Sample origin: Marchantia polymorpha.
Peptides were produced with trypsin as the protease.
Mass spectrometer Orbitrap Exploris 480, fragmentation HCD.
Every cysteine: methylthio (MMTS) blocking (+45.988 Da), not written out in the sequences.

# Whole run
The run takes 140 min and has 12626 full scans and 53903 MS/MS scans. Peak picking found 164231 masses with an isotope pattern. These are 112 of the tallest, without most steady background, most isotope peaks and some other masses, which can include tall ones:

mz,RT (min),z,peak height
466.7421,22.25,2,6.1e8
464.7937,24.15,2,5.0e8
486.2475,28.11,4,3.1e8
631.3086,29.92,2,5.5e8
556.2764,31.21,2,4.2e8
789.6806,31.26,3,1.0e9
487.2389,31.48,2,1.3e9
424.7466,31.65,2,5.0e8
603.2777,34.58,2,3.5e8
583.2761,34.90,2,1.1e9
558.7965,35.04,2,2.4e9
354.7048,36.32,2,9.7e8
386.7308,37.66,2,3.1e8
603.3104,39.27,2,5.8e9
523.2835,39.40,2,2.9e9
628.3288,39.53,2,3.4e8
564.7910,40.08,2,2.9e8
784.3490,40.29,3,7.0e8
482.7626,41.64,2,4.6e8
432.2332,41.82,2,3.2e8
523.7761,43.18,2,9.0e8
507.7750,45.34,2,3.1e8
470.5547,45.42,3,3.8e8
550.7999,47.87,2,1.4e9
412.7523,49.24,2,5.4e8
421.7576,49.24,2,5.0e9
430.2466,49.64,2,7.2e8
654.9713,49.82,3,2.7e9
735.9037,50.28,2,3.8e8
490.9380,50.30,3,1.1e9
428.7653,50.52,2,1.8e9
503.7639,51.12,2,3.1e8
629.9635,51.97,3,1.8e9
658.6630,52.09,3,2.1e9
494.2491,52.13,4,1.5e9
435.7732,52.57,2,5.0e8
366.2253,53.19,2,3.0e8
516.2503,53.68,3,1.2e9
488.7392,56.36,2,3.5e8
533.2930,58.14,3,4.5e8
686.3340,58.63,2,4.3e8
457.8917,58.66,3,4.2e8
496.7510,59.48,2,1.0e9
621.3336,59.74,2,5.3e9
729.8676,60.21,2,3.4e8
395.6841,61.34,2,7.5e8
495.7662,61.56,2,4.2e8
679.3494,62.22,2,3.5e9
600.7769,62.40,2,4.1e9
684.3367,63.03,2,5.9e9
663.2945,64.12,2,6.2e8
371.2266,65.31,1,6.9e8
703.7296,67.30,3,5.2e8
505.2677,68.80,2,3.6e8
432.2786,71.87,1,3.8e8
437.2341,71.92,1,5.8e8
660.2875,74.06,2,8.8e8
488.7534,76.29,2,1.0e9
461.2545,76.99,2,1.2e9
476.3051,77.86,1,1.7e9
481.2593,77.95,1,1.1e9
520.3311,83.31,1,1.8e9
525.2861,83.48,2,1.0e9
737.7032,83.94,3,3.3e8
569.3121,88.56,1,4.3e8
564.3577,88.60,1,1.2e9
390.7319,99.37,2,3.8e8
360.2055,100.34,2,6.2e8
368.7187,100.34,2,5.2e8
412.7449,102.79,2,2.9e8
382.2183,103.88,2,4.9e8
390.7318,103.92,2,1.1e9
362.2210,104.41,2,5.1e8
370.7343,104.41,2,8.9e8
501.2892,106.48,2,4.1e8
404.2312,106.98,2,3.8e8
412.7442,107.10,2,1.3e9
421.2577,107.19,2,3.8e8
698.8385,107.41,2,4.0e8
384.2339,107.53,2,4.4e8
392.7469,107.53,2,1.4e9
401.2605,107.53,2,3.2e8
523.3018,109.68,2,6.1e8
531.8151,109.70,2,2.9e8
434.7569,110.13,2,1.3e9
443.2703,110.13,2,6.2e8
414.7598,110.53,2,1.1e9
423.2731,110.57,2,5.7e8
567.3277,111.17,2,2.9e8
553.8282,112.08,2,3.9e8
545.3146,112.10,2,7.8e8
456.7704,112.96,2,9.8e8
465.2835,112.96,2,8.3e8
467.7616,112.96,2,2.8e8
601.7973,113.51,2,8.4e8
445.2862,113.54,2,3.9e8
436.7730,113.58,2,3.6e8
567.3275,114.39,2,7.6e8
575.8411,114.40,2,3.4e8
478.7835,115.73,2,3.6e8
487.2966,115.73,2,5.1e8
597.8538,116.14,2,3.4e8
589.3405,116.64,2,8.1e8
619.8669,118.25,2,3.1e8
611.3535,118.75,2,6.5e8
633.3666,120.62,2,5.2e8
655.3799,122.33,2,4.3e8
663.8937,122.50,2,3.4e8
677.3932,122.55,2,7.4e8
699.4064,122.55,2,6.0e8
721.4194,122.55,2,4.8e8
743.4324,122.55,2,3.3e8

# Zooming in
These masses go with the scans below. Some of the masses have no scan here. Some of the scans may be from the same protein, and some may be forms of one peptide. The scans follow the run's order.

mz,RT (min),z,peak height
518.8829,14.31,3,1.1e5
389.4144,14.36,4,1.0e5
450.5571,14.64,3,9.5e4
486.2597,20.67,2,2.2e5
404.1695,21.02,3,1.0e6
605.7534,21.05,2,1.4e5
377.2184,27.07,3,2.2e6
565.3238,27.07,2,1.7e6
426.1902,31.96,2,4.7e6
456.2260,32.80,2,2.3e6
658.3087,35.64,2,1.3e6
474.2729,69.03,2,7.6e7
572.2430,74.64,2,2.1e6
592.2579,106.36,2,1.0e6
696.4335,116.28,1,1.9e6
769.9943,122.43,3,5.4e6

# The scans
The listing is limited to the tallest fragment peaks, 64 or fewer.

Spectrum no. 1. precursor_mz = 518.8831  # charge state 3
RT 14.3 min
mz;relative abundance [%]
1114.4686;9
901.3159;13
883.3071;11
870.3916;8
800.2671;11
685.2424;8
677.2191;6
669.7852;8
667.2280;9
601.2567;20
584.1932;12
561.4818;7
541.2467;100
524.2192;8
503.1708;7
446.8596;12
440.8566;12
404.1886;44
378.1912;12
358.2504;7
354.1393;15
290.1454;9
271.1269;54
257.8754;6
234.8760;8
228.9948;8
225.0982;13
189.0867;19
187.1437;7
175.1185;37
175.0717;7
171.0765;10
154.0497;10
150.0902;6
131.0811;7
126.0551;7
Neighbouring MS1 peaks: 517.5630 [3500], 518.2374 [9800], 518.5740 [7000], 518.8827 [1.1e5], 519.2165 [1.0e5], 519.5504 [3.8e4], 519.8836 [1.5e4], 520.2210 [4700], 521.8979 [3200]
Ions assigned: y1 +R = 175.1185, y2 +D = 290.1454, y3 +N = 404.1886, y4 +H = 541.2467, y4(2+) = 271.1269, y6(2+) +TI = 378.1912, y9 +DED = 1114.4686, y10(2+) +S = 601.2567, y11(2+) +H = 669.7852, y11(3+) = 446.8596, b3 +SEH = 354.1393, b6 +SDE = 685.2424, b7 +D = 800.2671, b8 +T = 901.3159, y4-NH3 = 524.2192, b6-H2O = 667.2280, b8-H2O = 883.3071, a2 = 189.0867, HS internal = 225.0982
Hits:
1. SEHSDEDTIHNDR | confident

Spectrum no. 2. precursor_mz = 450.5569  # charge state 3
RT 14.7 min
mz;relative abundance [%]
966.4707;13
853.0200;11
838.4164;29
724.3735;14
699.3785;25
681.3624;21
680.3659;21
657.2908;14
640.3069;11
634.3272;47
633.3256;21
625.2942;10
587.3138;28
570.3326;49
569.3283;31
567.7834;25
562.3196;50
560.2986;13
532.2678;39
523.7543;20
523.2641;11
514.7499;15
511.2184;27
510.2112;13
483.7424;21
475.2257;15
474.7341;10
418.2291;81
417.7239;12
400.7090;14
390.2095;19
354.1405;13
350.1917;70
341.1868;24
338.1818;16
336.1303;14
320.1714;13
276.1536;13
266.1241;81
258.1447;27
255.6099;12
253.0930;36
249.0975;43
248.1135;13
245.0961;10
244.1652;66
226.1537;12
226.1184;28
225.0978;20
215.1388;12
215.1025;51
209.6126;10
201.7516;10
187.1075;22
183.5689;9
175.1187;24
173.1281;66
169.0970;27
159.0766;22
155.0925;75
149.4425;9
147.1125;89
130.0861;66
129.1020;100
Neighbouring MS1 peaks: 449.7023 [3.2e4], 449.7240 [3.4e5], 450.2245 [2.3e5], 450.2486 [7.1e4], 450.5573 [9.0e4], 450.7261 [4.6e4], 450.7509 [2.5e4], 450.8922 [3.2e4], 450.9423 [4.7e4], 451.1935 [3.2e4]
Ions assigned: y1 +K = 147.1125, y2 +P = 244.1652, y5 +SQQ = 587.3138, y6 +H = 724.3735, y7 +N = 838.4164, y8 +Q = 966.4707, y8(2+) = 483.7424, y9(2+) +P = 532.2678, y10(2+) +A = 567.7834, b2 +VD = 215.1025, b6 = 625.2942, y1-H2O = 129.1020, y1-NH3 = 130.0861, y2-H2O = 226.1537, y8-H2O(2+) = 474.7341, y8-NH3(2+) = 475.2257, y9-H2O(2+) = 523.2641, y9-NH3(2+) = 523.7543, a2 = 187.1075, a3 = 258.1447
Hits:
1. VDAPQNHSQQPK picked at isotope +1 | confident

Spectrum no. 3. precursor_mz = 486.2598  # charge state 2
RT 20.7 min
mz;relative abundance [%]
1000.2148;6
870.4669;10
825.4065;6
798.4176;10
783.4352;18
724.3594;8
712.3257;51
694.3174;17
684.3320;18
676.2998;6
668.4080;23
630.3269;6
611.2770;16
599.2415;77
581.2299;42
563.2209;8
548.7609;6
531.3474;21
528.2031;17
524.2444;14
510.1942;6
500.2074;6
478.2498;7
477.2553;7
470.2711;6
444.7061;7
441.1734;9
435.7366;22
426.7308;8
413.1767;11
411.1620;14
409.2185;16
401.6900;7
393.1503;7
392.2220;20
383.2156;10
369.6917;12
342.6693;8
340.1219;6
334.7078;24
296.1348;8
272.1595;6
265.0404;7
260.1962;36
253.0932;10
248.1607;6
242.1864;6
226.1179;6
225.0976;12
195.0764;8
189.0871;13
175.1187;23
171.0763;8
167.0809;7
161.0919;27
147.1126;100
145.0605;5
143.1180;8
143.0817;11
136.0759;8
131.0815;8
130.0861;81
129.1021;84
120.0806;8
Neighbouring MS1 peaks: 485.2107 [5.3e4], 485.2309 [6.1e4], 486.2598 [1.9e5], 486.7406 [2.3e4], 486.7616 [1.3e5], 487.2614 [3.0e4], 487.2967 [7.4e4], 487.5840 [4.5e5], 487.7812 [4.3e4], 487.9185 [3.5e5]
Ions assigned: y1 +K = 147.1126, y2 +L = 260.1962, y5 +SAI = 531.3474, y6 +H = 668.4080, y6(2+) = 334.7078, y7 +D = 783.4352, y7(2+) = 392.2220, y8 +S = 870.4669, y8(2+) = 435.7366, b2 +TS = 189.0871, b4 +DH = 441.1734, b5 +S = 528.2031, b6 +A = 599.2415, b7 +I = 712.3257, b8 +L = 825.4065, y1-H2O = 129.1021, y1-NH3 = 130.0861, y2-H2O = 242.1864, y7-H2O(2+) = 383.2156, y8-H2O(2+) = 426.7308, b2-H2O = 171.0763, b5-H2O = 510.1942, b6-H2O = 581.2299, b7-H2O = 694.3174, a2 = 161.0919, a4 = 413.1767, a5 = 500.2074, a7 = 684.3320, precursor-H2O(2+) = 477.2553, HS internal = 225.0976, DH internal = 253.0932, SAI internal = 272.1595, HSA internal = 296.1348, SDH internal = 340.1219, HSAI internal = 409.2185, DHSA internal = 411.1620
Hits:
1. TSDHSAILK | confident

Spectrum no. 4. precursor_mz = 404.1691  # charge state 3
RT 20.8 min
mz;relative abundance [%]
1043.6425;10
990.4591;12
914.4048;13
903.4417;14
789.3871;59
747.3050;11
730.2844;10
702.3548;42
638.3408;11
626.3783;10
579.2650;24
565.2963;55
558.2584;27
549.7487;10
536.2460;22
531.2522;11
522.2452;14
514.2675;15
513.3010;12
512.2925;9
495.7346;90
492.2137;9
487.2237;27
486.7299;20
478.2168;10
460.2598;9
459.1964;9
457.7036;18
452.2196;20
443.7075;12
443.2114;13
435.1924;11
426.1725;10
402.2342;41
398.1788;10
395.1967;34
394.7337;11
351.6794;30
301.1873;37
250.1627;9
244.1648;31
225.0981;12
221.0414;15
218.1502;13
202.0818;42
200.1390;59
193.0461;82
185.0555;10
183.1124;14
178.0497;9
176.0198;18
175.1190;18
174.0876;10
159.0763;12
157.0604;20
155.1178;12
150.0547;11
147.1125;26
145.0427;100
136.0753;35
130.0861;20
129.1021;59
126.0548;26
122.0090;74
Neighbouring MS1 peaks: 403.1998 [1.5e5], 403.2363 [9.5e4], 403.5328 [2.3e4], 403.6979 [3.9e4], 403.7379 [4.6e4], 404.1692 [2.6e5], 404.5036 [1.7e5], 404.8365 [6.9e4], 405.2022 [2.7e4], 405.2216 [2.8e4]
Ions assigned: y1 +K = 147.1125, y2 +P = 244.1648, y3 +G = 301.1873, y4 +T = 402.2342, y5 +Y = 565.2963, y6 +H = 702.3548, y6(2+) = 351.6794, y7 +S = 789.3871, y7(2+) = 395.1967, y8(2+) +N = 452.2196, y9 +S = 990.4591, y9(2+) = 495.7346, y10(2+) +A = 531.2522, b2 +CA = 221.0414, y1-H2O = 129.1021, y1-NH3 = 130.0861, y8-H2O(2+) = 443.2114, y8-NH3(2+) = 443.7075, y9-H2O(2+) = 486.7299, y9-NH3(2+) = 487.2237, y10-H2O(2+) = 522.2452, a1 = 122.0090, a2 = 193.0461, AS internal = 159.0763, SN-CO internal = 174.0876, SN internal = 202.0818, SH internal = 225.0981, SNSH internal = 426.1725, HYTG internal = 459.1964, immonium Y = 136.0753
Hits:
1. CASNSHYTGPK | confident

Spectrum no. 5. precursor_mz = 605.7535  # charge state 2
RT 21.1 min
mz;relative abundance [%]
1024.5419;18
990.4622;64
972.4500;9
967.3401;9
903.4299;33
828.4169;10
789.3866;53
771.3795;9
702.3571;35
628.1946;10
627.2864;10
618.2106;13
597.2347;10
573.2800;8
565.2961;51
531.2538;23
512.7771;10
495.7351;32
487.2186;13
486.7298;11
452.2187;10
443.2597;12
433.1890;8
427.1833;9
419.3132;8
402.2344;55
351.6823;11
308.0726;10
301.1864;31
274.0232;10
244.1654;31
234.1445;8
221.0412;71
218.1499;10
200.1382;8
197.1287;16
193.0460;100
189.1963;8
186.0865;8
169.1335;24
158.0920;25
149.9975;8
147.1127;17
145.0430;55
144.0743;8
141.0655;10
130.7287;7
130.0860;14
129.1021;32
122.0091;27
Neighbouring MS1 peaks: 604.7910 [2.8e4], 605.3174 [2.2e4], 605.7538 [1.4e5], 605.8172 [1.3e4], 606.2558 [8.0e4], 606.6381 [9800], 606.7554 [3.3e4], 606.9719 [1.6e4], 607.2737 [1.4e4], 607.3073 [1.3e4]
The same neutral mass as scan 4, in a different charge state and at about the same time. The peaks in common include that scan's y5, y6, y6(2+), y7, y8(2+), y9, y9(2+) and y10(2+).
Ions assigned: y1 +K = 147.1127, y2 +P = 244.1654, y3 +G = 301.1864, y4 +T = 402.2344, y5 +Y = 565.2961, y6 +H = 702.3571, y6(2+) = 351.6823, y7 +S = 789.3866, y8 +N = 903.4299, y8(2+) = 452.2187, y9 +S = 990.4622, y9(2+) = 495.7351, y10(2+) +A = 531.2538, b2 +CA = 221.0412, b3 +S = 308.0726, b9 = 967.3401, y1-H2O = 129.1021, y1-NH3 = 130.0860, y7-H2O = 771.3795, y9-H2O = 972.4500, y9-H2O(2+) = 486.7298, y9-NH3(2+) = 487.2186, b6-H2O = 628.1946, a1 = 122.0091, a2 = 193.0460, precursor-NH3(2+) = 597.2347
Hits:
1. CASNSHYTGPK | confident

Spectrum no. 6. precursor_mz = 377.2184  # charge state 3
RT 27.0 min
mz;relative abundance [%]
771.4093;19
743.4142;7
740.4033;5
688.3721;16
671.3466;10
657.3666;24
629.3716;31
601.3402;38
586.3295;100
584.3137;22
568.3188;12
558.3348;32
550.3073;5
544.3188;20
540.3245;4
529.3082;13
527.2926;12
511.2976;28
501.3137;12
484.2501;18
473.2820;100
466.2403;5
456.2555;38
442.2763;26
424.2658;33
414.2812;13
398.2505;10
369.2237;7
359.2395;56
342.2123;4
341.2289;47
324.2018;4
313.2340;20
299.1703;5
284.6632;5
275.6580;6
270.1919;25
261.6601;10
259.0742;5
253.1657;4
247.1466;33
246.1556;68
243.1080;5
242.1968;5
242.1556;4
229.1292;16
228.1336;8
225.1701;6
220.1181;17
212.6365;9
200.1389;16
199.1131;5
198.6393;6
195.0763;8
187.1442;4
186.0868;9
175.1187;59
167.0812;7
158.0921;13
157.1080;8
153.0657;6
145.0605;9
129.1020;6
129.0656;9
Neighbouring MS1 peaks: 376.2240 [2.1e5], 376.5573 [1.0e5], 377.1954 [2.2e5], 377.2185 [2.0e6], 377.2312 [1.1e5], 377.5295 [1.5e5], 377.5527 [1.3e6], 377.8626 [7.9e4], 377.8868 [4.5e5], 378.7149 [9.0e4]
Ions assigned: y1 +R = 175.1187, y2 +A = 246.1556, y3 +L = 359.2395, y4 +N = 473.2820, y5 +A = 544.3188, y6 +G = 601.3402, y7 +S = 688.3721, b2 +RL = 270.1919, b3 +A = 341.2289, b4 +T = 442.2763, b5 +S = 529.3082, b6 +G = 586.3295, b7 +A = 657.3666, b8 +N = 771.4093, y1-H2O = 157.1080, y1-NH3 = 158.0921, y2-NH3 = 229.1292, y3-NH3 = 342.2123, y4-NH3 = 456.2555, y5-NH3 = 527.2926, y6-NH3 = 584.3137, y7-NH3 = 671.3466, b2-NH3 = 253.1657, b3-NH3 = 324.2018, b4-H2O = 424.2658, b4-H2O(2+) = 212.6365, b5-H2O = 511.2976, b6-H2O = 568.3188, b6-H2O(2+) = 284.6632, a2 = 242.1968, a3 = 313.2340, a4 = 414.2812, a5 = 501.3137, a6 = 558.3348, a7 = 629.3716, a8 = 743.4142, GA internal = 129.0656, SG internal = 145.0605, AN internal = 186.0868, NL-CO internal = 200.1389, NL internal = 228.1336, GAN internal = 243.1080, ANL internal = 299.1703
Hits:
1. RLATSGANLAR | confident

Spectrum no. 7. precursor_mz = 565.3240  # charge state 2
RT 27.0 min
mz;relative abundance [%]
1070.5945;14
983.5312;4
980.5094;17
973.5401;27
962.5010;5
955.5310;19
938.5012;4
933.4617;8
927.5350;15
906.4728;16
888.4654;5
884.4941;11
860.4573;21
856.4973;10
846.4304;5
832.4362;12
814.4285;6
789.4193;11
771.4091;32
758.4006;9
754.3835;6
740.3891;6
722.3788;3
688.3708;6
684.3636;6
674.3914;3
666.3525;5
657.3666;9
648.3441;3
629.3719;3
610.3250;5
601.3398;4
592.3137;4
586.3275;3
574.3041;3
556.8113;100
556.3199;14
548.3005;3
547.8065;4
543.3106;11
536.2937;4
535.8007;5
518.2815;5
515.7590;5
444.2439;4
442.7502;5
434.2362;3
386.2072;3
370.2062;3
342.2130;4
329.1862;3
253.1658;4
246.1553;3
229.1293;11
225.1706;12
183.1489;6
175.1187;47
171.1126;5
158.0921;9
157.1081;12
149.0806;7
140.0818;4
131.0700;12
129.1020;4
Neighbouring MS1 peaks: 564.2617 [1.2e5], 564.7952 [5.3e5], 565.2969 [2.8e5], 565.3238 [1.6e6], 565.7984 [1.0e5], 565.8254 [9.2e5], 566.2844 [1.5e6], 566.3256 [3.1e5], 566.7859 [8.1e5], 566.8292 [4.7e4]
The same neutral mass as scan 6, in a different charge state and at about the same time. The peaks in common include scan 6's b6, b7, b8, y1, y2, y6 and y7.
Ions assigned: y1 +R = 175.1187, y2 +A = 246.1553, y6 = 601.3398, y7 +S = 688.3708, y8 +T = 789.4193, y9 +A = 860.4573, y10 +L = 973.5401, b6 = 586.3275, b7 +A = 657.3666, b7(2+) = 329.1862, b8 +N = 771.4091, b8(2+) = 386.2072, b9 +L = 884.4941, b9(2+) = 442.7502, b10 +A = 955.5310, y1-H2O = 157.1081, y1-NH3 = 158.0921, y2-NH3 = 229.1293, y3-NH3 = 342.2130, b2-NH3 = 253.1658, b8-NH3 = 754.3835, b9-NH3(2+) = 434.2362, b10-NH3 = 938.5012, a7 = 629.3719, a9 = 856.4973, a10 = 927.5350, precursor-H2O(2+) = 556.3199, precursor-NH3(2+) = 556.8113, ANLA internal = 370.2062
Hits:
1. RLATSGANLAR | confident

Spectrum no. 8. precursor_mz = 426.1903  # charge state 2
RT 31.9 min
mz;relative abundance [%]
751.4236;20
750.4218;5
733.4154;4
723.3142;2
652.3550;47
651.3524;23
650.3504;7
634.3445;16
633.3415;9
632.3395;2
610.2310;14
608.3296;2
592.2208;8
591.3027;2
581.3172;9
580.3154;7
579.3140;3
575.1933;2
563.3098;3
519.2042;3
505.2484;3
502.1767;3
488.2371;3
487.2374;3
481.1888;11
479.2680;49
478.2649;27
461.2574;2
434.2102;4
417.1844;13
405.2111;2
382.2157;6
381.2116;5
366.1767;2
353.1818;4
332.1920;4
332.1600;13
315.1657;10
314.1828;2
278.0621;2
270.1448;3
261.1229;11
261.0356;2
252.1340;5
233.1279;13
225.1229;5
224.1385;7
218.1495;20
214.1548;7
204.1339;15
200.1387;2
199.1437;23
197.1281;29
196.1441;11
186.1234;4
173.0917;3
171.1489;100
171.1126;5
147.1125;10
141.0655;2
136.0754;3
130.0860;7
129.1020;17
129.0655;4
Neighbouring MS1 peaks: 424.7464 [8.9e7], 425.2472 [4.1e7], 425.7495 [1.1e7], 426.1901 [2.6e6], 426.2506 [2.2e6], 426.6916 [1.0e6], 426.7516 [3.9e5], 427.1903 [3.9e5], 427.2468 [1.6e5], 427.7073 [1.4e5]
Ions assigned: y1 +K = 147.1125, y2 +G = 204.1339, y3 +Q = 332.1920, y4 +C = 481.1888, y5 +E = 610.2310, y6 +L = 723.3142, y1-H2O = 129.1020, y1-NH3 = 130.0860, y2-H2O = 186.1234, y3-H2O = 314.1828, y3-NH3 = 315.1657, y5-H2O = 592.2208, b2-H2O = 224.1385, b2-NH3 = 225.1229, b3-H2O = 353.1818, b4-H2O = 502.1767, a2 = 214.1548, precursor-H2O(2+) = 417.1844
Hits:
1. QLECQGK | confident
Another precursor seems to contribute: VVATPYAK, charge 2, m/z 424.75; its peaks: b2 = 199.1437, y2 = 218.1495, y3 = 381.2116, y4 = 478.2649, y5 = 579.3140, y6 = 650.3504

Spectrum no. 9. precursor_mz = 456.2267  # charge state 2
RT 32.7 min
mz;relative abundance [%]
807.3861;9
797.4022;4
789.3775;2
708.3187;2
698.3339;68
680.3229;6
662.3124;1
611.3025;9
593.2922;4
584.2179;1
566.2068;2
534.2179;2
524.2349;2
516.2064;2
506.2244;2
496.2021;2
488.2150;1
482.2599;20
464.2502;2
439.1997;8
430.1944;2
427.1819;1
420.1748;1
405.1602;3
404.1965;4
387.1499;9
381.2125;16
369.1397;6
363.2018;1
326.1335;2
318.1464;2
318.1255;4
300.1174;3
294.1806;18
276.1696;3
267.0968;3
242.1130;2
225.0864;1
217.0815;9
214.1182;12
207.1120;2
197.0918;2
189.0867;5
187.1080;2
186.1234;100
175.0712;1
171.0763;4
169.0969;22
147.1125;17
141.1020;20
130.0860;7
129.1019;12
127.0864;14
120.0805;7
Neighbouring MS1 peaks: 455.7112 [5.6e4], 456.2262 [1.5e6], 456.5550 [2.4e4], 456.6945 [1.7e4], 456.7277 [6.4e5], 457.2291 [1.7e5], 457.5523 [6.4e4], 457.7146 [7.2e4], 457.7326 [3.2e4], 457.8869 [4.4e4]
Ions assigned: y1 +K = 147.1125, y2 +F = 294.1806, y3 +S = 381.2125, y4 +T = 482.2599, y5 +E = 611.3025, y6 +S = 698.3339, y7 +V = 797.4022, b2 +NV = 214.1182, b4 +SE = 430.1944, y1-H2O = 129.1019, y1-NH3 = 130.0860, y2-H2O = 276.1696, y3-H2O = 363.2018, y4-H2O = 464.2502, y5-H2O = 593.2922, y6-H2O = 680.3229, b2-NH3 = 197.0918, a2 = 186.1234, VS-H2O internal = 169.0969, TS-H2O internal = 171.0763, VS internal = 187.1080, TS internal = 189.0867, SE internal = 217.0815, SETS internal = 405.1602, immonium F = 120.0805
Hits:
1. NVSETSFK | confident

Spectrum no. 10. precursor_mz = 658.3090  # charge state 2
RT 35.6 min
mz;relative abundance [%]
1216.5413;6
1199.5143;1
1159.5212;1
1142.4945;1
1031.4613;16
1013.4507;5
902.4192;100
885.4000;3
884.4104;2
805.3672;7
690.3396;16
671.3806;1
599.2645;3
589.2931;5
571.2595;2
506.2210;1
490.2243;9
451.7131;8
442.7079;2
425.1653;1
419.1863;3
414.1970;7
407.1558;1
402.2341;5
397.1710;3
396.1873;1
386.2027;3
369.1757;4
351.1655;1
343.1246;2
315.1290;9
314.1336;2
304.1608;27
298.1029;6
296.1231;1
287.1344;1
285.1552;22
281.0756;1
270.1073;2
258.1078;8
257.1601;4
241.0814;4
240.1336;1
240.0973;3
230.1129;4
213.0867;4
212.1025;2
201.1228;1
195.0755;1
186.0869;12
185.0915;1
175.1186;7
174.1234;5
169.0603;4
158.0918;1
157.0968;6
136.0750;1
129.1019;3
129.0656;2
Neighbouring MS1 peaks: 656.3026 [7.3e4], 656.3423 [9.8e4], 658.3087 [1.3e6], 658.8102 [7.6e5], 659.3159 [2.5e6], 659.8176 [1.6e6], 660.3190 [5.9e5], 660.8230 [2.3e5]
Ions assigned: y1 +R = 175.1186, y2 +E = 304.1608, y3 +D = 419.1863, y4 +A = 490.2243, y5 +V = 589.2931, y6 +T = 690.3396, y7 +D = 805.3672, y8 +P = 902.4192, y8(2+) = 451.7131, y9 +E = 1031.4613, y10 +Q = 1159.5212, y11 +G = 1216.5413, b2 +VG = 157.0968, b3 +Q = 285.1552, b4 +E = 414.1970, y1-NH3 = 158.0918, y2-NH3 = 287.1344, y8-H2O = 884.4104, y8-NH3 = 885.4000, y8-H2O(2+) = 442.7079, y9-H2O = 1013.4507, y10-NH3 = 1142.4945, y10-H2O(2+) = 571.2595, y11-NH3 = 1199.5143, b4-H2O = 396.1873, b4-NH3 = 397.1710, a2 = 129.1019, a3 = 257.1601, a4 = 386.2027, PD-CO internal = 185.0915, GQ internal = 186.0869, TV internal = 201.1228, PD internal = 213.0867, QE-CO internal = 230.1129, QE-H2O internal = 240.0973, QE internal = 258.1078, PDT-H2O internal = 296.1231, PDT internal = 314.1336, GQE internal = 315.1290, PDTVAD internal = 599.2645
Hits:
1. VGQEPDTVADER | confident

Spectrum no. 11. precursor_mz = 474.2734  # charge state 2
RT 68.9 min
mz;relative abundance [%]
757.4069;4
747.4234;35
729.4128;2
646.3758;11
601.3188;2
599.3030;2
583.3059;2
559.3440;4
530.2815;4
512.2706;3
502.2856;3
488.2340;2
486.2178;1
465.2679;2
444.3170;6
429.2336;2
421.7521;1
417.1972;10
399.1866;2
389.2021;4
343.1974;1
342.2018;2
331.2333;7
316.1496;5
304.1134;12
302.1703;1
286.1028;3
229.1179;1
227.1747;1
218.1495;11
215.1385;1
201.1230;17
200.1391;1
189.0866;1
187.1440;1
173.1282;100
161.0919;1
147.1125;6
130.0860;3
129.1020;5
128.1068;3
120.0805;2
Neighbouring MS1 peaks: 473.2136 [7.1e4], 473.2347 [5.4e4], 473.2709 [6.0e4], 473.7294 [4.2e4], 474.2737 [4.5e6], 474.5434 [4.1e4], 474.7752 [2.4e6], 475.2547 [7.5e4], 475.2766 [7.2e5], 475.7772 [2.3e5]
Ions assigned: y1 +K = 147.1125, y2 +A = 218.1495, y3 +L = 331.2333, y4 +L = 444.3170, y5 +D = 559.3440, y6 +S = 646.3758, y7 +T = 747.4234, b2 +SL = 201.1230, b3 +T = 302.1703, b4 +S = 389.2021, y1-H2O = 129.1020, y1-NH3 = 130.0860, y2-H2O = 200.1391, y7-H2O = 729.4128, y8-H2O(2+) = 421.7521, b5-H2O = 486.2178, b6-H2O = 599.3030, a2 = 173.1282, precursor-H2O(2+) = 465.2679, TS-CO internal = 161.0919, LT-CO internal = 187.1440, TS internal = 189.0866, LT internal = 215.1385, LL internal = 227.1747, DL internal = 229.1179, TSD-H2O internal = 286.1028, TSD internal = 304.1134, SDL internal = 316.1496, DLL internal = 342.2018, LTSD internal = 417.1972, SDLL internal = 429.2336
Hits:
1. SLTSDLLAK | confident

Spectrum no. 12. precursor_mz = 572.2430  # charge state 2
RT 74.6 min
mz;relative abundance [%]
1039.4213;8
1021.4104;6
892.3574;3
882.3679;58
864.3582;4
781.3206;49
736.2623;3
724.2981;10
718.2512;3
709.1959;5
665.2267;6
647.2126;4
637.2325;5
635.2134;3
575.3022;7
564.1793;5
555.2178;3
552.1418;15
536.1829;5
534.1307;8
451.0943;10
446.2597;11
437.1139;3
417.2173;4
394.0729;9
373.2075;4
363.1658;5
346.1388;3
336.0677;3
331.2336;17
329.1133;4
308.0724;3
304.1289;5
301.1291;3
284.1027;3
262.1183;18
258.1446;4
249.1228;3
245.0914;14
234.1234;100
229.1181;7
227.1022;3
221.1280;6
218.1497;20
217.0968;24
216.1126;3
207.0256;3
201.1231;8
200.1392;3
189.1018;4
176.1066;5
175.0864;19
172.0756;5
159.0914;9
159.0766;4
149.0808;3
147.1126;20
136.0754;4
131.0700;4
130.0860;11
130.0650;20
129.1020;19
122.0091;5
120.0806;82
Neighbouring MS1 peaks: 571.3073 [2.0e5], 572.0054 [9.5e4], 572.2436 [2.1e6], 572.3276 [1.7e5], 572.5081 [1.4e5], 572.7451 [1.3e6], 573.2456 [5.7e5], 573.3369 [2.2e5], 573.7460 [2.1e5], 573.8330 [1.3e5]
Ions assigned: y1 +K = 147.1126, y2 +A = 218.1497, y3 +L = 331.2336, y4 +D = 446.2597, y5 +E = 575.3022, y6 +C = 724.2981, y7 +G = 781.3206, y8 +T = 882.3679, b2 +NF = 262.1183, b3 +T = 363.1658, y1-H2O = 129.1020, y1-NH3 = 130.0860, y2-H2O = 200.1392, y2-NH3 = 201.1231, y8-H2O = 864.3582, b2-NH3 = 245.0914, b3-NH3 = 346.1388, a2 = 234.1234, TG internal = 159.0766, GC internal = 207.0256, FT-CO internal = 221.1280, DL internal = 229.1181, FT internal = 249.1228, TGC internal = 308.0724, GCE internal = 336.0677, CED internal = 394.0729, TGCE internal = 437.1139, GCED internal = 451.0943, immonium F = 120.0806
Hits:
1. NFTGCEDLAK | confident

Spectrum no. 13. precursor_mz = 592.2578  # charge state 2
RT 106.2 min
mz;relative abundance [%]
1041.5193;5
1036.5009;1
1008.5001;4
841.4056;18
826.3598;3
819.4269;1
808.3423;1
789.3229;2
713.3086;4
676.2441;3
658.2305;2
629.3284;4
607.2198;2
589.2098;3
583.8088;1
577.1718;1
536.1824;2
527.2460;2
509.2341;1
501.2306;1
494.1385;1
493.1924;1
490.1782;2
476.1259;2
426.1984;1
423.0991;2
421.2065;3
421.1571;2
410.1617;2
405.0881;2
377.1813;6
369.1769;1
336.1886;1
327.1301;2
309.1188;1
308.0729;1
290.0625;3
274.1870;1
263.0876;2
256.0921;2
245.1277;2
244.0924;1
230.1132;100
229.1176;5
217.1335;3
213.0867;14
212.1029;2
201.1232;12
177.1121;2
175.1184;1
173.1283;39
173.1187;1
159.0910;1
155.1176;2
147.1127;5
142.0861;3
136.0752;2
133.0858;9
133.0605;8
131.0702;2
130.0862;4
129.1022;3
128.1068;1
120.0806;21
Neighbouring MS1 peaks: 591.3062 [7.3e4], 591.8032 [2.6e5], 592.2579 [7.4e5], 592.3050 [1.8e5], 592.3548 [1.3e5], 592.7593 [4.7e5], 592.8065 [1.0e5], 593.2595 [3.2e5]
Ions assigned: y1 +N = 133.0605, y2 +P = 230.1132, y3 +F = 377.1813, b2 +TV = 201.1232, y2-H2O = 212.1029, y2-NH3 = 213.0867, b4-H2O = 369.1769, b5-H2O = 426.1984, b6-H2O = 527.2460, b7-H2O = 676.2441, b8-H2O = 789.3229, a2 = 173.1283, FP-CO internal = 217.1335, ADG internal = 244.0924, FP internal = 245.1277, CL internal = 263.0876, GTC-H2O internal = 290.0625, GTC internal = 308.0729, GTCL internal = 421.1571, DGTC internal = 423.0991, immonium F = 120.0806
Hits:
1. TVADGTCLFPN | likely

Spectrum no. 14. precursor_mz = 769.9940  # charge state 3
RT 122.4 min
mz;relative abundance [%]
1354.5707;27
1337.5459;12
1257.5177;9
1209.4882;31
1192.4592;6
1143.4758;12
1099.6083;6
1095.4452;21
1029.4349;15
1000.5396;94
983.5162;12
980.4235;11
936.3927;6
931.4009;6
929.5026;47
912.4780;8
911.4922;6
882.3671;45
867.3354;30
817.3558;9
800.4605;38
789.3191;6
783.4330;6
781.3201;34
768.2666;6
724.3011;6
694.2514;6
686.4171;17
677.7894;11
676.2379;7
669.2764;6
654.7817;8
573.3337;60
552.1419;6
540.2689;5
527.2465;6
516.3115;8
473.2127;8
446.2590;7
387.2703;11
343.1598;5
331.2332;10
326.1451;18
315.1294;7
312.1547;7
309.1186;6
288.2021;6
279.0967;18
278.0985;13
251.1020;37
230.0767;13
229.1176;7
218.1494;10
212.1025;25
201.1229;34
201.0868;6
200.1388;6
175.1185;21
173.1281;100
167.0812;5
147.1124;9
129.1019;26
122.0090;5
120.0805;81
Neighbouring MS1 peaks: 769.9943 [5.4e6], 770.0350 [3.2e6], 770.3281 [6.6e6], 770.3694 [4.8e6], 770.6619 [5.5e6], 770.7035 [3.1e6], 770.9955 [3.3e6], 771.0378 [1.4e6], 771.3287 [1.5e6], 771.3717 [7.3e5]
Relative to scan 12, this peptide measures about 1164.49 Da heavier. The peaks in common include scan 12's y1, y2, y3, y4, y6, y7 and y8.
Ions assigned: y1 +K = 147.1124, y2 +A = 218.1494, y3 +L = 331.2332, y4 +D = 446.2590, y6 +CE = 724.3011, y7 +G = 781.3201, y8 +T = 882.3671, y9 +F = 1029.4349, y10 +N = 1143.4758, y11 +N = 1257.5177, y12 +P = 1354.5707, y12(2+) = 677.7894, b2 +TV = 201.1229, b7 = 694.2514, y1-H2O = 129.1019, y2-H2O = 200.1388, y12-NH3 = 1337.5459, y12-NH3(2+) = 669.2764, y20-NH3(2+) = 1095.4452, b6-H2O = 527.2465, b7-H2O = 676.2379, b8-H2O = 789.3191, b9-H2O = 936.3927, a2 = 173.1281, PN internal = 212.1025, DL internal = 229.1176, PNN internal = 326.1451, VADG internal = 343.1598, FPNN internal = 473.2127, immonium F = 120.0805
Hits:
1. TVADGTCLFPNNFTGCEDLAK | confident

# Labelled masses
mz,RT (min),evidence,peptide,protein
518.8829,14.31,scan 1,SEHSDEDTIHNDR,PPM-type phosphatase domain-containing protein (A0AAF6AKE4)
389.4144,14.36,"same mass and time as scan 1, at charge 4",SEHSDEDTIHNDR,PPM-type phosphatase domain-containing protein (A0AAF6AKE4)
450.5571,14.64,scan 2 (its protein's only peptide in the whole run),VDAPQNHSQQPK picked at isotope +1,RRM domain-containing protein (A0AAF6B8T8) (rests on one peptide)
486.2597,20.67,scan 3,TSDHSAILK,PPM-type phosphatase domain-containing protein (A0AAF6AKE4)
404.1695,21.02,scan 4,CASNSHYTGPK,"Photosystem I reaction center subunit N, chloroplastic (A0A176W4N1)"
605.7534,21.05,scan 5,CASNSHYTGPK,"Photosystem I reaction center subunit N, chloroplastic (A0A176W4N1)"
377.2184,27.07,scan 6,RLATSGANLAR,"Photosystem I reaction center subunit N, chloroplastic (A0A176W4N1)"
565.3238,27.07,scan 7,RLATSGANLAR,"Photosystem I reaction center subunit N, chloroplastic (A0A176W4N1)"
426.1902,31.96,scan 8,QLECQGK,"Photosystem I reaction center subunit N, chloroplastic (A0A176W4N1)"
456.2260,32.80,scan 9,NVSETSFK,PPM-type phosphatase domain-containing protein (A0AAF6AKE4)
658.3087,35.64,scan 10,VGQEPDTVADER,PPM-type phosphatase domain-containing protein (A0AAF6AKE4)
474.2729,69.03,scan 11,SLTSDLLAK,"Photosystem I reaction center subunit N, chloroplastic (A0A176W4N1)"
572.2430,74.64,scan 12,NFTGCEDLAK,"Photosystem I reaction center subunit N, chloroplastic (A0A176W4N1)"
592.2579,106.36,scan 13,TVADGTCLFPN (uncertain),"Photosystem I reaction center subunit N, chloroplastic (A0A176W4N1), if the peptide is right"
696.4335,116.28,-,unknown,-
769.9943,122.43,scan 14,TVADGTCLFPNNFTGCEDLAK,"Photosystem I reaction center subunit N, chloroplastic (A0A176W4N1)"

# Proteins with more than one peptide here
- Scans 1, 3, 9 and 10: 4 peptides of PPM-type phosphatase domain-containing protein (Mp_1g01520, A0AAF6AKE4). These scans cover residues 128-135, 659-679 and 826-838 of its 1037 residues.
- Scans 4, 5, 6, 7, 8, 11, 12 and 14: 6 peptides of Photosystem I reaction center subunit N, chloroplastic (AXG93_2779s1190, A0A176W4N1). These scans cover residues 79-87, 99-109, 112-132, 144-150 and 155-165 of its 165 residues. Scan 13 may belong here too.